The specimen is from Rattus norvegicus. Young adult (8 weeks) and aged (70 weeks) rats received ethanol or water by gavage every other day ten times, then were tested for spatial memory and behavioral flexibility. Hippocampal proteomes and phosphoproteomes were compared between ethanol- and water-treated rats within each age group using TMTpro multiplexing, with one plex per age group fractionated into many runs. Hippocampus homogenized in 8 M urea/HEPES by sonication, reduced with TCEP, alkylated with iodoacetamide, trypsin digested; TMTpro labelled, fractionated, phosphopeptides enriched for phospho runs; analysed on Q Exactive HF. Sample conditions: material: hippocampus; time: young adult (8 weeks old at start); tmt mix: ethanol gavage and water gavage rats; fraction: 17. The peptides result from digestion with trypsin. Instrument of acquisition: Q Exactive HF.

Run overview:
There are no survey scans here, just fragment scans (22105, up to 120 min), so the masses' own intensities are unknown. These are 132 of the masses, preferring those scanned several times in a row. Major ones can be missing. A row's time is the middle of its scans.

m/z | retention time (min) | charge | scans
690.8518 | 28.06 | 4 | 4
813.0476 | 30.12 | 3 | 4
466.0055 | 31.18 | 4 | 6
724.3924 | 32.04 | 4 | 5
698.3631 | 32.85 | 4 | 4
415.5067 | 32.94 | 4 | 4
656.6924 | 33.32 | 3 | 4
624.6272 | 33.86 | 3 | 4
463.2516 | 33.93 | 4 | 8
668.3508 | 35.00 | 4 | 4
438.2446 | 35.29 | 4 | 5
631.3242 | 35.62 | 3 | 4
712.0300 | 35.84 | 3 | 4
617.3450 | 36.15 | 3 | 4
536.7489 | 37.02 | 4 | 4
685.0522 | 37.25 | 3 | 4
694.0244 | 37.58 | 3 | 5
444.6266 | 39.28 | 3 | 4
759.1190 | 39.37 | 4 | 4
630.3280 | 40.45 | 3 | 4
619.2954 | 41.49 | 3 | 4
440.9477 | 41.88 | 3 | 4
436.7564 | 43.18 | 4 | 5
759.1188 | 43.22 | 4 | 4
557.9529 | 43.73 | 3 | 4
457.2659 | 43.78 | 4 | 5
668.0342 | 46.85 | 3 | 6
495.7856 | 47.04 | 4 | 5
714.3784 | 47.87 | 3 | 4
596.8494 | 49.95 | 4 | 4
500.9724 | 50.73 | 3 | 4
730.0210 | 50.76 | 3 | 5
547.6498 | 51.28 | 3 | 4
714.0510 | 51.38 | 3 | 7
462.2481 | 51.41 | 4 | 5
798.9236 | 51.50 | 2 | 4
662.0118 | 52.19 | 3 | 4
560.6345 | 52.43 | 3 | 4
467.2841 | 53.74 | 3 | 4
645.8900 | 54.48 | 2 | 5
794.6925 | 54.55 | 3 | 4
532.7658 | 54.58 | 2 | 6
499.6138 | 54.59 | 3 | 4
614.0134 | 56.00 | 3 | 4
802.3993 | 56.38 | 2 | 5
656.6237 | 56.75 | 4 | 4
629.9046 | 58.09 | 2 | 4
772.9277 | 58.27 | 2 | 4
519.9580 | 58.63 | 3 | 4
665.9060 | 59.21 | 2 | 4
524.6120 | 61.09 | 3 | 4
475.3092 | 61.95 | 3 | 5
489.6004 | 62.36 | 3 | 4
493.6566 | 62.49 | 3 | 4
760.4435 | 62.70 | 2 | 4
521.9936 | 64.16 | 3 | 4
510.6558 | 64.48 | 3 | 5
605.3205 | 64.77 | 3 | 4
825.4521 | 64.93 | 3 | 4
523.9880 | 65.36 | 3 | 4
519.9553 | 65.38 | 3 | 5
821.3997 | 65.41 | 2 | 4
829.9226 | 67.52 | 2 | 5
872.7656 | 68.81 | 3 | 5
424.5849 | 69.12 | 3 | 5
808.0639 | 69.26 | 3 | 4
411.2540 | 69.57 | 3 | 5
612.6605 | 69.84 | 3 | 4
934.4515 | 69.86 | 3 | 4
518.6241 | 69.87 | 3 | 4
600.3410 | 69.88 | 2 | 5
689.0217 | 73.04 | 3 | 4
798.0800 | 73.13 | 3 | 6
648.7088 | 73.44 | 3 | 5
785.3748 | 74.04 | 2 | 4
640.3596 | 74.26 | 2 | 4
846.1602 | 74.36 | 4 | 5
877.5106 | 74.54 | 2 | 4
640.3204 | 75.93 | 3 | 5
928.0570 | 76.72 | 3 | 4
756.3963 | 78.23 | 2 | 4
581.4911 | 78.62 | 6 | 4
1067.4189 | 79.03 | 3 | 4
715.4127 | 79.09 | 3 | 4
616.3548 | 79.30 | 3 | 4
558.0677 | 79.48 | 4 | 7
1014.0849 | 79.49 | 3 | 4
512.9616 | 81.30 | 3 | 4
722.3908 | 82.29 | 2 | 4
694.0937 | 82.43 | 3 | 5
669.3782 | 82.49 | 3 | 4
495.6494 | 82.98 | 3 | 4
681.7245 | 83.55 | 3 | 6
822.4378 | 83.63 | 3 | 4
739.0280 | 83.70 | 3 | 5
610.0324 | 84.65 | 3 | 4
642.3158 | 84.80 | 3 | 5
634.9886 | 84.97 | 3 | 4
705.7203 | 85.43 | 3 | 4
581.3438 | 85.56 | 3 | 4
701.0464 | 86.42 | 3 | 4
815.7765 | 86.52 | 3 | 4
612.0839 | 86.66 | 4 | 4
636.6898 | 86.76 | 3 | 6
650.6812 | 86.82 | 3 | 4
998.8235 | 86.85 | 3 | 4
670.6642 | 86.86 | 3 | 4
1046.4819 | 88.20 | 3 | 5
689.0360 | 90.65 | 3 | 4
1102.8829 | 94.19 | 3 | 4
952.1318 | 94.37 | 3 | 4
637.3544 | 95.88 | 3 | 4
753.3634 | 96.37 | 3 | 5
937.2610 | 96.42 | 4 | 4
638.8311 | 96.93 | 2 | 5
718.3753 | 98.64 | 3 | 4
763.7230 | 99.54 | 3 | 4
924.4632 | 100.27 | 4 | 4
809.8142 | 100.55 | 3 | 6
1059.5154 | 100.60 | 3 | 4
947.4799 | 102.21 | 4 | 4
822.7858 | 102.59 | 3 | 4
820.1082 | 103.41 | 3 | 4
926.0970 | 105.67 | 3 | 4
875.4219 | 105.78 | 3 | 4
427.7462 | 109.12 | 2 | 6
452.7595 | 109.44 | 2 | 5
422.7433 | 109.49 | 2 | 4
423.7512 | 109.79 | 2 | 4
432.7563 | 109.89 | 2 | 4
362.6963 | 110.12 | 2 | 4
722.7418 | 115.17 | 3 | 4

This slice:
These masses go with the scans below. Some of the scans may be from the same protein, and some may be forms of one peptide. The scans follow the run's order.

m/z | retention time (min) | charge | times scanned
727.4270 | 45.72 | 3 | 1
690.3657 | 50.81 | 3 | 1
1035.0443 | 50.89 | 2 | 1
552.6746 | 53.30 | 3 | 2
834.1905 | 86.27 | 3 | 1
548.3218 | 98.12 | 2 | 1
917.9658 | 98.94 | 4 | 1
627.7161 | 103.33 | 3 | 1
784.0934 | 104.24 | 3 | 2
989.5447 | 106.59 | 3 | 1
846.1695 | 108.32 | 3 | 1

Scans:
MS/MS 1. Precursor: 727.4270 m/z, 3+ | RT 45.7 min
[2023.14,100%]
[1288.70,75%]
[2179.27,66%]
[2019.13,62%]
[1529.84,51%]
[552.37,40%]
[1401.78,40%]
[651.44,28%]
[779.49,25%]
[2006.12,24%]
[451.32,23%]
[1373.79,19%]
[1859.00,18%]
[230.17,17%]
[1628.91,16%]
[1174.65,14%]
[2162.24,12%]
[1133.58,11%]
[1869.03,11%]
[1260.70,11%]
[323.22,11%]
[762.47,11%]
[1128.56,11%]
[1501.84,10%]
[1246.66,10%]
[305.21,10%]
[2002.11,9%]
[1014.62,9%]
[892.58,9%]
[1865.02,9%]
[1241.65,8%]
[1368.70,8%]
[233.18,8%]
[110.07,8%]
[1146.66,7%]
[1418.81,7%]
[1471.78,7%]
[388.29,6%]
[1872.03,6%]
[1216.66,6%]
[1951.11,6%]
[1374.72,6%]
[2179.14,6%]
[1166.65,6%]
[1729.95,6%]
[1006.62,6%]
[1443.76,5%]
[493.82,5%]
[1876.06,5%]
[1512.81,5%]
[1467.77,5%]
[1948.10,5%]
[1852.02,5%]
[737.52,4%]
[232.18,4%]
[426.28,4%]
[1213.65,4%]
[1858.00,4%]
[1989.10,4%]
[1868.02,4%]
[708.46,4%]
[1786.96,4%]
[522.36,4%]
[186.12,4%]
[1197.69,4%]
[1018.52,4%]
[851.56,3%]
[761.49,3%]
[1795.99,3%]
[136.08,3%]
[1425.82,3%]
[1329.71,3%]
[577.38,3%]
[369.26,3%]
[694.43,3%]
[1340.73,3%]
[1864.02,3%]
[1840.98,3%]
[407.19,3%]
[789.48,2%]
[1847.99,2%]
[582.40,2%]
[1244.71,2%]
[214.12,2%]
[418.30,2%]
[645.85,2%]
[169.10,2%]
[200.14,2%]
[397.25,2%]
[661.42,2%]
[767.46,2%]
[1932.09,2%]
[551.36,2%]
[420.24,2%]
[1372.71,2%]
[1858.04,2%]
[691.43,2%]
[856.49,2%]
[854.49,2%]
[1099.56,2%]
Fragment annotation:
  451.32 y1
  552.37 y2
  651.44 y3
  779.49 y4
  892.58 y5
  1006.62 y6
  1166.65 y7
  1329.71 y8
  1443.76 y9
  737.52 b1
  369.26 b1^2
  851.56 b2
  426.28 b2^2
  1014.62 b3
  1174.65 b4
  1288.70 b5
  1401.78 b6
  1529.84 b7
  1628.91 b8
  1729.95 b9
  761.49 y4-18
  762.47 y4-17
  1512.81 b7-17
  1146.66 a4
  1260.70 a5
  1373.79 a6
  1501.84 a7
  136.08 imm(Y)
  305.21 cleaved tag
ID: (tmtpro)-K(tmtpro)NYC(cam)NIQVTK(tmtpro)
Confidence: 99%
Protein: Coatomer subunit delta (Arcn1, Q66H80)

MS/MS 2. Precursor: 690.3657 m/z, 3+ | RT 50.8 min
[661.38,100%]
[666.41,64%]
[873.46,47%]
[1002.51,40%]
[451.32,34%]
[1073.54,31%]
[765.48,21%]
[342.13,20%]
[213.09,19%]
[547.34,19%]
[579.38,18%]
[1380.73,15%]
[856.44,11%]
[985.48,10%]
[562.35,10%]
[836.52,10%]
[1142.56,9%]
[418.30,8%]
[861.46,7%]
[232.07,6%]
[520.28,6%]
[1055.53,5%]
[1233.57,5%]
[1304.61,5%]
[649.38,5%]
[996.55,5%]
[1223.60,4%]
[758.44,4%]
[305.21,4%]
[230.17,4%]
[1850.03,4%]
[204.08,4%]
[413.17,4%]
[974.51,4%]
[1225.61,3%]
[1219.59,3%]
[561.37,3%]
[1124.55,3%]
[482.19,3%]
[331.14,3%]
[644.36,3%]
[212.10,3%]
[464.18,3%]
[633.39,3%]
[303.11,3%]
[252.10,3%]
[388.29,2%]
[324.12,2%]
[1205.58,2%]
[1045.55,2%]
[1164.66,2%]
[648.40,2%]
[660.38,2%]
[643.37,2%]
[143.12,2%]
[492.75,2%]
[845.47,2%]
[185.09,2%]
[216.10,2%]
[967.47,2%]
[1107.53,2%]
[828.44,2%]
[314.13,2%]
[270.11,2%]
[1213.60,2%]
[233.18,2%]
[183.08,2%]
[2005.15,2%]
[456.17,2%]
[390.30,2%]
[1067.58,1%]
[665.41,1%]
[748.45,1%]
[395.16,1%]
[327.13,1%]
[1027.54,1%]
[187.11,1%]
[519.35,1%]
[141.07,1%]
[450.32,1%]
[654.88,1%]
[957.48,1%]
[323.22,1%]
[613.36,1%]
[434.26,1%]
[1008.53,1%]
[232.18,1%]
Fragment annotation:
  451.32 y1
  579.38 y2
  666.41 y3
  765.48 y4
  836.52 y5
  996.55 y6
  1067.58 y7
  418.30 b1
  547.34 b2
  661.38 b3
  758.44 b4
  873.46 b5
  1002.51 b6
  1073.54 b7
  1233.57 b8
  1304.61 b9
  561.37 y2-18
  562.35 y2-17
  648.40 y3-18
  649.38 y3-17
  748.45 y4-17
  643.37 b3-18
  644.36 b3-17
  856.44 b5-17
  985.48 b6-17
  1055.53 b7-18
  390.30 a1
  519.35 a2
  633.39 a3
  845.47 a5
  974.51 a6
  1045.55 a7
  1205.58 a8
  185.09 internal PD-28
  187.11 internal VS
  204.08 internal AC(cam)-28
  212.10 internal NP
  213.09 internal PD
  216.10 internal SQ
  232.07 internal AC(cam)
  303.11 internal AC(cam)A
  324.12 internal PDE-18
  327.13 internal NPD
  331.14 internal C(cam)AV
  342.13 internal PDE
  413.17 internal PDEA
  456.17 internal ENPD
  305.21 cleaved tag
ID: (tmtpro)-LENPDEAC(cam)AVSQK(tmtpro)
Confidence: 99%
Protein: E3 ubiquitin-protein ligase UBR4 (Ubr4, Q2TL32)

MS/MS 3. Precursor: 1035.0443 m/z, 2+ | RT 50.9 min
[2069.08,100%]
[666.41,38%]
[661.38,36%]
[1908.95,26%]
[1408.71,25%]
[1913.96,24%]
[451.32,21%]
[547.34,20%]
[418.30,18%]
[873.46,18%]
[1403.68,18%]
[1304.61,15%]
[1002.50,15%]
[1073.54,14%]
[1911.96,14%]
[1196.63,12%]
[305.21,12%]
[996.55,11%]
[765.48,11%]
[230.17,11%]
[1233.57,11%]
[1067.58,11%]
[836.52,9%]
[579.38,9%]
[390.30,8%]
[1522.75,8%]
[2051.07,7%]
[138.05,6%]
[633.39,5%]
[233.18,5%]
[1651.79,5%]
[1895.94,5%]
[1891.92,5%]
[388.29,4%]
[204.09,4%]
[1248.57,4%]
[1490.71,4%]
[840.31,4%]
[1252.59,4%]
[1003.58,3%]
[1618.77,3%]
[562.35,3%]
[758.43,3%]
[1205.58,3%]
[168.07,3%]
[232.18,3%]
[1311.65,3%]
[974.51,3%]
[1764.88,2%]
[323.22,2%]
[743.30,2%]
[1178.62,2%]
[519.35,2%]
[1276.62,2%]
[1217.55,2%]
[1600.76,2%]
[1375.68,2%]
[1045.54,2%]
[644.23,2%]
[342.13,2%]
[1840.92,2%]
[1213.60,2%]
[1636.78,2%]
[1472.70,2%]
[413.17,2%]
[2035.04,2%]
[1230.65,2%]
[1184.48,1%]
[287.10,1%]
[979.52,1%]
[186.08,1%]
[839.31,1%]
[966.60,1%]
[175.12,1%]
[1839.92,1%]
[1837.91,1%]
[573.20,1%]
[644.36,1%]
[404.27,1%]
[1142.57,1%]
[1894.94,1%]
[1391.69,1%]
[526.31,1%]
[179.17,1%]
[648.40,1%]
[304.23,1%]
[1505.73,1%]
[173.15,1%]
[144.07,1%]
The same neutral mass as scan 2, in a different charge state and at about the same time. The peaks in common include scan 2's b9, y1, y2, y3, y4, y5, y6 and y7.
Fragment annotation:
  451.32 y1
  579.38 y2
  666.41 y3
  765.48 y4
  836.52 y5
  996.55 y6
  1067.58 y7
  1196.63 y8
  1311.65 y9
  1408.71 y10
  1522.75 y11
  1651.79 y12
  418.30 b1
  547.34 b2
  661.38 b3
  758.43 b4
  873.46 b5
  1002.50 b6
  1073.54 b7
  1233.57 b8
  1304.61 b9
  1403.68 b10
  1490.71 b11
  1618.77 b12
  562.35 y2-17
  648.40 y3-18
  979.52 y6-17
  1178.62 y8-18
  1505.73 y11-17
  644.36 b3-17
  1472.70 b11-18
  1600.76 b12-18
  390.30 a1
  519.35 a2
  633.39 a3
  974.51 a6
  1045.54 a7
  1205.58 a8
  1276.62 a9
  1375.68 a10
  2069.08 p
  342.13 internal PDE
  413.17 internal PDEA
  573.20 internal PDEAC(cam)
  644.23 internal PDEAC(cam)A
  305.21 cleaved tag
ID: (tmtpro)-LENPDEAC(cam)AVSQK(tmtpro)
Confidence: 99%
Protein: E3 ubiquitin-protein ligase UBR4 (Ubr4, Q2TL32)

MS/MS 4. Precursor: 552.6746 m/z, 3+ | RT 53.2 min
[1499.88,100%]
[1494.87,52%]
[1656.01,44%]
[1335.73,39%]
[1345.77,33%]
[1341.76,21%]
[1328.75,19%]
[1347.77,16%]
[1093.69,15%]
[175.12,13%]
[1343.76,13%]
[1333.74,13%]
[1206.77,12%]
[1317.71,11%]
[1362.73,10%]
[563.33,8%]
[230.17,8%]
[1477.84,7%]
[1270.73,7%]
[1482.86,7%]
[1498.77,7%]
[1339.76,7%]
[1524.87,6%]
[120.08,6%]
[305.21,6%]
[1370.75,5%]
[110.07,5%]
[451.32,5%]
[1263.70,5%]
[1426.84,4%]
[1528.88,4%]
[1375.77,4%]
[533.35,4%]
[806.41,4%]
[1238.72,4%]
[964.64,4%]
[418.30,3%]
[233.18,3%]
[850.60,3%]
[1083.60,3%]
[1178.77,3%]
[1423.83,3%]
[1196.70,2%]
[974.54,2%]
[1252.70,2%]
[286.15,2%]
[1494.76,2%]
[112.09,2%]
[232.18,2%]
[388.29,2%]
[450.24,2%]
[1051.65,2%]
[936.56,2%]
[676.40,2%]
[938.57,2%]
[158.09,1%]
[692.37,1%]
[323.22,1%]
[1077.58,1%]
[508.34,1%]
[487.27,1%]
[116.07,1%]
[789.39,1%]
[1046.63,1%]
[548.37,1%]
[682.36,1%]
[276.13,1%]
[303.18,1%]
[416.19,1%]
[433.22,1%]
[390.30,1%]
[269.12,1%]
Fragment annotation:
  175.12 y1
  303.18 y2
  450.24 y3
  563.33 y4
  692.37 y5
  806.41 y6
  1238.72 y7
  418.30 b1
  850.60 b2
  964.64 b3
  1093.69 b4
  1206.77 b5
  158.09 y1-17
  286.15 y2-17
  433.22 y3-17
  789.39 y6-17
  390.30 a1
  1178.77 a5
  1656.01 p
  112.09 imm(R-17)
  120.08 imm(F)
  305.21 cleaved tag
ID: (tmtpro)-LK(tmtpro)NELFQR
Confidence: 90%
Protein: Hydroxyacyl-coenzyme A dehydrogenase, mitochondrial (Hadh, Q9WVK7)

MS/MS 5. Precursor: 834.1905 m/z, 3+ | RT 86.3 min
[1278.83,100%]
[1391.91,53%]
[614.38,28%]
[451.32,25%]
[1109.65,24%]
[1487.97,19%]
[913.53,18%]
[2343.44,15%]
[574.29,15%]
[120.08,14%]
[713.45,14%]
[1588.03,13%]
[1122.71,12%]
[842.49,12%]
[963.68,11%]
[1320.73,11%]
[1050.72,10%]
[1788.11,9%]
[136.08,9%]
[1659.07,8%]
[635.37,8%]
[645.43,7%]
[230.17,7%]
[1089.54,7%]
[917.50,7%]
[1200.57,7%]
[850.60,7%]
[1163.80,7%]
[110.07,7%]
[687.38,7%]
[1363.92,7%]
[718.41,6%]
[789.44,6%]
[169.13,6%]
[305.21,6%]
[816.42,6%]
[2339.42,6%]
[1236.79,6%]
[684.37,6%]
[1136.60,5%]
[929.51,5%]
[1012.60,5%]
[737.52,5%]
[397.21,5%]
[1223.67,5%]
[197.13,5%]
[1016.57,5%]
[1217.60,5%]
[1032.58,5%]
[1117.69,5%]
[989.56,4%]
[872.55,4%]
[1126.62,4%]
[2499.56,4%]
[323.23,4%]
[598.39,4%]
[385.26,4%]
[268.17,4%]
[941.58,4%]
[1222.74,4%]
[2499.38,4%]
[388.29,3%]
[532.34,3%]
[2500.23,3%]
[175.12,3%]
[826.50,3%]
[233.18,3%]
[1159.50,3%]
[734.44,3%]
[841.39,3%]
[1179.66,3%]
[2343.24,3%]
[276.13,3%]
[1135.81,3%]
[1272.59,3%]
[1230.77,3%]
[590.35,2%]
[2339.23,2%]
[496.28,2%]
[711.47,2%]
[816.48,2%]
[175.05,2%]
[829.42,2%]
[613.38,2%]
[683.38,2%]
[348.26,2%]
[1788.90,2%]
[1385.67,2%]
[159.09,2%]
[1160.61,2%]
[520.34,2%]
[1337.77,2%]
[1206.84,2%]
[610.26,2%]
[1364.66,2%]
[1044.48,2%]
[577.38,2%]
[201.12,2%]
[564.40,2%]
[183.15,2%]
Fragment annotation:
  451.32 y1
  614.38 y2
  713.45 y3
  842.49 y4
  913.53 y5
  1012.60 y6
  1109.65 y7
  1222.74 y8
  1337.77 y9
  737.52 b1
  850.60 b2
  963.68 b3
  1050.72 b4
  1163.80 b5
  1278.83 b6
  1391.91 b7
  1588.03 b9
  1659.07 b10
  1788.11 b11
  1320.73 y9-17
  1135.81 a5
  1363.92 a7
  169.13 internal PV-28
  197.13 internal PV
  201.12 internal IS
  268.17 internal PVA
  397.21 internal PVAE
  496.28 internal PVAEV
  136.08 imm(Y)
  305.21 cleaved tag
ID: (tmtpro)-K(tmtpro)IISLDLPVAEVYK(tmtpro)
Confidence: 99%
Protein: E3 ubiquitin-protein ligase UBR4 (Ubr4, Q2TL32)

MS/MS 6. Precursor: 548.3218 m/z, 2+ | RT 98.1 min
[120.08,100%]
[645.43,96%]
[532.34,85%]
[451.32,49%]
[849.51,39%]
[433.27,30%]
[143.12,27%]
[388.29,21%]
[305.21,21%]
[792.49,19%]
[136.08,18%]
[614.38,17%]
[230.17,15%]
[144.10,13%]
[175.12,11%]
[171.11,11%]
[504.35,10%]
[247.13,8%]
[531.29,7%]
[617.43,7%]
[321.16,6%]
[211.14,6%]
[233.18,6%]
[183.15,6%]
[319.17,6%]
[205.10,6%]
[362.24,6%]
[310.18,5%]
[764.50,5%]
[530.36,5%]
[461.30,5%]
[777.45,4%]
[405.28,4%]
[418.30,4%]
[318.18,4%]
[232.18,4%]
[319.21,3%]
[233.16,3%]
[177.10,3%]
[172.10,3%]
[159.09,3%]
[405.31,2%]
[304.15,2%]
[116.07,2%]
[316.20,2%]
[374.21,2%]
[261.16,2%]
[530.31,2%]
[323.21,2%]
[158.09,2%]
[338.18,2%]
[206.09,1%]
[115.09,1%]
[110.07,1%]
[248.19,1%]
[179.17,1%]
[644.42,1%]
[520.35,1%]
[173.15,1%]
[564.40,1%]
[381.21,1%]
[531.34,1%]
Fragment annotation:
  247.13 y2
  304.15 y3
  362.24 b1
  433.27 b2
  532.34 b3
  645.43 b4
  792.49 b5
  849.51 b6
  405.28 a2
  504.35 a3
  617.43 a4
  764.50 a5
  143.12 internal AV-28
  171.11 internal AV
  177.10 internal FG-28
  205.10 internal FG
  233.16 internal LF-28
  261.16 internal LF
  318.18 internal LFG
  120.08 imm(F)
  305.21 cleaved tag
ID: (tmtpro)-GAVLFGLD
Confidence: 98%
Protein: Heat shock 70 kDa protein 12A (Hspa12a, A0A8I6A691)

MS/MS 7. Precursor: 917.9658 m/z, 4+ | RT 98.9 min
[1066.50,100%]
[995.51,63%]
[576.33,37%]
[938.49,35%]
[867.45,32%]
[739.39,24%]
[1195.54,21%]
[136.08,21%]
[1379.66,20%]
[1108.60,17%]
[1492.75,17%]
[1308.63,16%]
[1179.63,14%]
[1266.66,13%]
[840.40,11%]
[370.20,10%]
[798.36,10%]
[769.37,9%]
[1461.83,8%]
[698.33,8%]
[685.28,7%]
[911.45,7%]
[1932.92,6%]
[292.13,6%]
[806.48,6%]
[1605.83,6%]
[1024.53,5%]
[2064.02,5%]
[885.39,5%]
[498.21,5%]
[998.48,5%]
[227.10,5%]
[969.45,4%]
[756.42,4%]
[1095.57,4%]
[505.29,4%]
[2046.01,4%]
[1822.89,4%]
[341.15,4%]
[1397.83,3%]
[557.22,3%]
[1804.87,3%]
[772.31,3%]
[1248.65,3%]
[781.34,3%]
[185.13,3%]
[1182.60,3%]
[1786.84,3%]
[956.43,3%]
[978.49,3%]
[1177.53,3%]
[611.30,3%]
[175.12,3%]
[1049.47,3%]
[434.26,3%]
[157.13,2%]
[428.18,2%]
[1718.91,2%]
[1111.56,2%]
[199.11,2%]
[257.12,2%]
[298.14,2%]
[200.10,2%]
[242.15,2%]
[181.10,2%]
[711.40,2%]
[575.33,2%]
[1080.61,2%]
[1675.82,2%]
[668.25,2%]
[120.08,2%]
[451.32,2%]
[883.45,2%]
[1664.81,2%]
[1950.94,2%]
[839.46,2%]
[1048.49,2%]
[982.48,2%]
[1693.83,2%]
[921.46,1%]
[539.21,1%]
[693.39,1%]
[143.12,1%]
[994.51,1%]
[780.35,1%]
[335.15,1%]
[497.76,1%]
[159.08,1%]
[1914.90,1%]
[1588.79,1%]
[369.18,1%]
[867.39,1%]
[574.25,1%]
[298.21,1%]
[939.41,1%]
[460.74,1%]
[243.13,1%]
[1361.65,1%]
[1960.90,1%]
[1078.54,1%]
Fragment annotation:
  175.12 y1
  335.15 y2
  498.21 y3
  611.30 y4
  698.33 y5
  769.37 y6
  840.40 y7
  969.45 y8
  1066.50 y9
  1195.54 y10
  1308.63 y11
  1379.66 y12
  1605.83 y14
  1718.91 y15
  434.26 b1
  505.29 b2
  576.33 b3
  739.39 b4
  867.45 b5
  938.49 b6
  995.51 b7
  1108.60 b8
  1179.63 b9
  1266.66 b10
  1492.75 b12
  1693.83 b14
  1822.89 b15
  1950.94 b16
  2064.02 b17
  1048.49 y9-18
  1049.47 y9-17
  1177.53 y10-18
  1361.65 y12-18
  921.46 b6-17
  978.49 b7-17
  1248.65 b10-18
  1588.79 b13-18
  1675.82 b14-18
  1804.87 b15-18
  1932.92 b16-18
  2046.01 b17-18
  711.40 a4
  839.46 a5
  1080.61 a8
  157.13 internal LA-28
  159.08 internal AS
  185.13 internal LA
  199.11 internal PE-28
  200.10 internal QA
  227.10 internal PE
  242.15 internal QL
  243.13 internal LE
  257.12 internal QAG
  292.13 internal YQ
  298.14 internal PEA
  298.21 internal IIA
  341.15 internal PEN
  369.18 internal PEAA
  428.18 internal SPEN
  557.22 internal PENSE
  685.28 internal PENSEQ
  136.08 imm(Y)
ID: (tmtpro)-EAAYQAGLASPENSEQLIIALEPEAASIYC(cam)R
Confidence: 99%
Protein: Heat shock 70 kDa protein 12A (Hspa12a, A0A8I6A691)

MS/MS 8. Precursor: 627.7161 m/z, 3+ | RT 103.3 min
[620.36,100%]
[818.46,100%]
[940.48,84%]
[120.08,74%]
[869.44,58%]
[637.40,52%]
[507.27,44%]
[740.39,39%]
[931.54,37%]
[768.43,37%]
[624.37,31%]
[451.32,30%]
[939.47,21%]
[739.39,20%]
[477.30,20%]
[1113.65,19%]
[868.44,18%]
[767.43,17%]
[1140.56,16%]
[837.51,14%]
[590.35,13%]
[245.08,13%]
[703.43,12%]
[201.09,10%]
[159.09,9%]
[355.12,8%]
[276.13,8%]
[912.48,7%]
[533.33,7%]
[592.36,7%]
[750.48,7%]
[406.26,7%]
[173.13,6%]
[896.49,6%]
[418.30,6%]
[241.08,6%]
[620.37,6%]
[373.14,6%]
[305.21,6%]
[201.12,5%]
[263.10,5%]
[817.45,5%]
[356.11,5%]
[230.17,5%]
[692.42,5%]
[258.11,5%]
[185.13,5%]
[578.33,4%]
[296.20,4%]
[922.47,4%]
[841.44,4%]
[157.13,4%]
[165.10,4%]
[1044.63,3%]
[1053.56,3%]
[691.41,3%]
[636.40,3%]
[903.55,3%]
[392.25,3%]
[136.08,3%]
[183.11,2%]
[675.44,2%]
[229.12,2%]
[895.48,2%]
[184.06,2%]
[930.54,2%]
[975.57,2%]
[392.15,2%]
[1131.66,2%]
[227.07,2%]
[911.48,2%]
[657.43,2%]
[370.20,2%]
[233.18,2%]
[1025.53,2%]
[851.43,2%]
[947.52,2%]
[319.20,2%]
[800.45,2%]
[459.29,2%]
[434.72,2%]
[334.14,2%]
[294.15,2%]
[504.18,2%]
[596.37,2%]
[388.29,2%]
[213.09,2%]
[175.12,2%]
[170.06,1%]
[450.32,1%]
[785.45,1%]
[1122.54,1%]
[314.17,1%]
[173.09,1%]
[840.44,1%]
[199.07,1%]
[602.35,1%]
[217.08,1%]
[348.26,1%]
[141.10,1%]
Fragment annotation:
  451.32 y1
  637.40 y2
  319.20 y2^2
  750.48 y3
  837.51 y4
  418.30 b1
  533.33 b2
  590.35 b3
  703.43 b4
  818.46 b5
  931.54 b6
  1044.63 b7
  1131.66 b8
  620.37 y2-17
  800.45 b5-18
  1113.65 b8-18
  675.44 a4
  903.55 a6
  159.09 imm(W)
  305.21 cleaved tag
ID: (tmtpro)-LDGLDLISIWK(tmtpro)
Confidence: 99%
Protein: Alkaline phosphatase, tissue-nonspecific isozyme (Alpl, P08289)

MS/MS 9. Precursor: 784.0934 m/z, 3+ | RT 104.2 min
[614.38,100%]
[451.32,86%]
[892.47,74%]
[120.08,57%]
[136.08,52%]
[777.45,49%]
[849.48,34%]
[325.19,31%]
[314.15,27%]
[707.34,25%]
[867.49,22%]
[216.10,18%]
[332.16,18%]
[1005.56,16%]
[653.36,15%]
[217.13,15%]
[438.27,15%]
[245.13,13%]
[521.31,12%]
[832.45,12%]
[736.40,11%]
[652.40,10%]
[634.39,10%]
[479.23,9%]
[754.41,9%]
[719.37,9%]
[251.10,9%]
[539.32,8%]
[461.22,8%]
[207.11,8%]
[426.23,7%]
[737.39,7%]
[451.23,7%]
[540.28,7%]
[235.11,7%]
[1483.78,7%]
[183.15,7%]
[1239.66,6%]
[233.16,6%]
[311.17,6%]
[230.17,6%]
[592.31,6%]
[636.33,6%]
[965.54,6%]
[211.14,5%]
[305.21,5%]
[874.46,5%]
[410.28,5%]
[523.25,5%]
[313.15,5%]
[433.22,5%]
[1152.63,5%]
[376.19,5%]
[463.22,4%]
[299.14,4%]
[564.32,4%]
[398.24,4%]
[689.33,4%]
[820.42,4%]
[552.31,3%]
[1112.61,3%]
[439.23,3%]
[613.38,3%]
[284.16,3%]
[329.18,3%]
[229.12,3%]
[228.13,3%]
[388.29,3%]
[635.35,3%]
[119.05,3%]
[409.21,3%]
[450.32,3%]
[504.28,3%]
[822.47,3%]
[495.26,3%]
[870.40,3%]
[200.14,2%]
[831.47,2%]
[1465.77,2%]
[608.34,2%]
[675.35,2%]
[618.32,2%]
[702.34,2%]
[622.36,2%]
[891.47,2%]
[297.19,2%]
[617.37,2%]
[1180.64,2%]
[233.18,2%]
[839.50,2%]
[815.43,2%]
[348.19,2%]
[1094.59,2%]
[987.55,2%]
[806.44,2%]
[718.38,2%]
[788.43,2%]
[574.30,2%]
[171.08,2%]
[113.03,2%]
Fragment annotation:
  451.32 y1
  614.38 y2
  777.45 y3
  892.47 y4
  1005.56 y5
  1152.63 y6
  1239.66 y7
  1483.78 y9
  216.10 b2
  313.15 b3
  426.23 b4
  540.28 b5
  653.36 b6
  754.41 b7
  867.49 b8
  874.46 y4-18
  987.55 y5-18
  1465.77 y9-18
  409.21 b4-17
  523.25 b5-17
  635.35 b6-18
  636.33 b6-17
  736.40 b7-18
  737.39 b7-17
  849.48 b8-18
  1094.59 b10-17
  1180.64 b11-18
  398.24 a4
  839.50 a8
  183.15 internal PL-28
  200.14 internal LN-28
  207.11 internal FS-28
  211.14 internal PL
  217.13 internal PF-28
  228.13 internal LN
  229.12 internal ID
  235.11 internal FS
  245.13 internal PF
  311.17 internal NIT-18
  314.15 internal PFS-18
  325.19 internal NPL
  329.18 internal NIT
  332.16 internal PFS
  348.19 internal SFI
  376.19 internal FID
  438.27 internal PLNI
  439.23 internal NPLN
  463.22 internal SFID
  479.23 internal PFSF
  539.32 internal PLNIT
  592.31 internal PFSFI
  652.40 internal PLNITL
  707.34 internal PFSFID
  120.08 imm(F)
  136.08 imm(Y)
  305.21 cleaved tag
ID: TNPLNITLPFSFIDYYK(tmtpro)
Confidence: 99%
Protein: Heat shock 70 kDa protein 12A (Hspa12a, A0A8I6A691)

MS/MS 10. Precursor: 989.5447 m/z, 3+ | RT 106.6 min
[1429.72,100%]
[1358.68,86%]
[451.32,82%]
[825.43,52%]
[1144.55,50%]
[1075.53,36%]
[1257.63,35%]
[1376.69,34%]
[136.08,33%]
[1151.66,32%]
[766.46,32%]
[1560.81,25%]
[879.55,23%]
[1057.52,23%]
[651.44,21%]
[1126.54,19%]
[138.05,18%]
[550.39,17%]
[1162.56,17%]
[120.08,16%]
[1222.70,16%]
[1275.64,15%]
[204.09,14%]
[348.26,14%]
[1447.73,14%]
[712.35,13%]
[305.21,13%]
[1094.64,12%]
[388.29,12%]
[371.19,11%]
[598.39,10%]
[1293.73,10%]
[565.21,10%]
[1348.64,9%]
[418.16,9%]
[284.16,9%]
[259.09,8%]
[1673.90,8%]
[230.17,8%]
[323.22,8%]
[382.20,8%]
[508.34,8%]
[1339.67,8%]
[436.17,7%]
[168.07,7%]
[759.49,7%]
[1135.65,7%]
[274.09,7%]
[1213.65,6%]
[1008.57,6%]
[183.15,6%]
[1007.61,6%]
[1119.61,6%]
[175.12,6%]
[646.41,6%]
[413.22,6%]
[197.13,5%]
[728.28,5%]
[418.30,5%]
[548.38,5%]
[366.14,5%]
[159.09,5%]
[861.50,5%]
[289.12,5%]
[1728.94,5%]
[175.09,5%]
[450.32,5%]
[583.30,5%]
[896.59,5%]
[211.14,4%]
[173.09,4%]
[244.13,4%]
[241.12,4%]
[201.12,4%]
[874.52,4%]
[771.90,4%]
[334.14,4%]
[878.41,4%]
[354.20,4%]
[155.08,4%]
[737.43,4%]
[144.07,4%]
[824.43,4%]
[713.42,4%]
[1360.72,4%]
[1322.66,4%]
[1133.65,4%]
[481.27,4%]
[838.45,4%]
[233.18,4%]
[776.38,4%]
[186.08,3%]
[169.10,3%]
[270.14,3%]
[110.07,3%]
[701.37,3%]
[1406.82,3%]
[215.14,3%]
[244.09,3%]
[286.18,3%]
Fragment annotation:
  451.32 y1
  550.39 y2
  651.44 y3
  766.46 y4
  879.55 y5
  1007.61 y6
  1094.64 y7
  1151.66 y8
  1222.70 y9
  1293.73 y10
  1406.82 y11
  583.30 b2
  712.35 b3
  825.43 b4
  1075.53 b6
  1162.56 b7
  1275.64 b8
  1376.69 b9
  1447.73 b10
  1560.81 b11
  1673.90 b12
  1133.65 y8-18
  1057.52 b6-18
  1144.55 b7-18
  1257.63 b8-18
  1358.68 b9-18
  1429.72 b10-18
  155.08 internal TA-18
  173.09 internal TA
  197.13 internal LT-18
  201.12 internal SL
  215.14 internal LT
  286.18 internal LTA
  136.08 imm(Y)
  305.21 cleaved tag
ID: (tmtpro)-YDELYSSLTALLAAGSQLDTVK(tmtpro)
Confidence: 99%
Protein: E3 ubiquitin-protein ligase UBR4 (Ubr4, Q2TL32)

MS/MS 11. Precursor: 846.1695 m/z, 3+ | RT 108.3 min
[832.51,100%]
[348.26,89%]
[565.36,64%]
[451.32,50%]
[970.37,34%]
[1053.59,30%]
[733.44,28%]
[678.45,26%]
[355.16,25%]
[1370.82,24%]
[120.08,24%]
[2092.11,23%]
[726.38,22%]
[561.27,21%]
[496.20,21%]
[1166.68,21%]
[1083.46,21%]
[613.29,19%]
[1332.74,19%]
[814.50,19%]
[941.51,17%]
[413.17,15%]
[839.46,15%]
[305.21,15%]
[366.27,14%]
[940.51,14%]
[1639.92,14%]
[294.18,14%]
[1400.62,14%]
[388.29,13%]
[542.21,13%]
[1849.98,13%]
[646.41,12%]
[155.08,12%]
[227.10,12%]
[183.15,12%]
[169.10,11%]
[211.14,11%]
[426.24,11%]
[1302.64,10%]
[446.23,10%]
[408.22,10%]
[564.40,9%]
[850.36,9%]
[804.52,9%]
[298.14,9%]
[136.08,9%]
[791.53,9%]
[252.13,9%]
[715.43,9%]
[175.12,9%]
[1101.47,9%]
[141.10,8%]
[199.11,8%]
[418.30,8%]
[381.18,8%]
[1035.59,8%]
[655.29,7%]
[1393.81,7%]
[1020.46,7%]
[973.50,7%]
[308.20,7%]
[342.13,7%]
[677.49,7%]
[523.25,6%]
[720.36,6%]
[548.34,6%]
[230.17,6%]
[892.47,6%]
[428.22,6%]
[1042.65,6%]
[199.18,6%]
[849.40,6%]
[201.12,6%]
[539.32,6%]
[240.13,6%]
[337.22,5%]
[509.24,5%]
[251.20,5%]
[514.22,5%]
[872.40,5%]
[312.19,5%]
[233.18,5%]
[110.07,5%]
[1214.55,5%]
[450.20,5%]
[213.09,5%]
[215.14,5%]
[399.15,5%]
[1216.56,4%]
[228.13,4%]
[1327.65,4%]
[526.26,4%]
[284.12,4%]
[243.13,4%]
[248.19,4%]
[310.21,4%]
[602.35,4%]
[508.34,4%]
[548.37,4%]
Fragment annotation:
  175.12 y1
  526.26 y4
  613.29 y5
  726.38 y6
  839.46 y7
  940.51 y8
  1053.59 y9
  1166.68 y10
  1393.81 y12
  418.30 b1
  646.41 b3
  733.44 b4
  832.51 b5
  1042.65 b7
  1370.82 b10
  509.24 y4-17
  1035.59 y9-18
  715.43 b4-18
  814.50 b5-18
  804.52 a5
  294.18 internal PLT-18
  310.21 internal VPL
  312.19 internal PLT
  426.24 internal PLTN
  539.32 internal PLTNL
  136.08 imm(Y)
  305.21 cleaved tag
ID: (tmtpro)-LIDSVPLTNLLLTLLSTSYR
Confidence: 99%
Protein: E3 ubiquitin-protein ligase UBR4 (Ubr4, Q2TL32)

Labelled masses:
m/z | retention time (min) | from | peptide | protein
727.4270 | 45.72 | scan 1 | (tmtpro)-K(tmtpro)NYC(cam)NIQVTK(tmtpro) | Arcn1
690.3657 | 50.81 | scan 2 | (tmtpro)-LENPDEAC(cam)AVSQK(tmtpro) | Ubr4
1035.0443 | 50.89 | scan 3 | (tmtpro)-LENPDEAC(cam)AVSQK(tmtpro) | Ubr4
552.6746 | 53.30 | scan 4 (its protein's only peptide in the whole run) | (tmtpro)-LK(tmtpro)NELFQR | Hadh (rests on one peptide)
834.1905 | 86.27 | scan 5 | (tmtpro)-K(tmtpro)IISLDLPVAEVYK(tmtpro) | Ubr4
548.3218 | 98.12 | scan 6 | (tmtpro)-GAVLFGLD | Hspa12a
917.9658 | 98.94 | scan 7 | (tmtpro)-EAAYQAGLASPENSEQLIIALEPEAASIYC(cam)R | Hspa12a
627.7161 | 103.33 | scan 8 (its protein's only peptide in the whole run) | (tmtpro)-LDGLDLISIWK(tmtpro) | Alpl (rests on one peptide)
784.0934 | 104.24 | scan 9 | TNPLNITLPFSFIDYYK(tmtpro) | Hspa12a
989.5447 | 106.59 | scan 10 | (tmtpro)-YDELYSSLTALLAAGSQLDTVK(tmtpro) | Ubr4
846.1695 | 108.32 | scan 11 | (tmtpro)-LIDSVPLTNLLLTLLSTSYR | Ubr4

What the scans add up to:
- Scans 2, 3, 5, 10 and 11: 4 peptides of E3 ubiquitin-protein ligase UBR4 (Ubr4, Q2TL32). These scans cover residues 115-127, 524-543, 965-986 and 4424-4437 of its 5194 residues.
- Scans 6, 7 and 9: 3 peptides of Heat shock 70 kDa protein 12A (Hspa12a, A0A8I6A691). These scans cover residues 233-263, 414-430 and 533-540 of its 691 residues.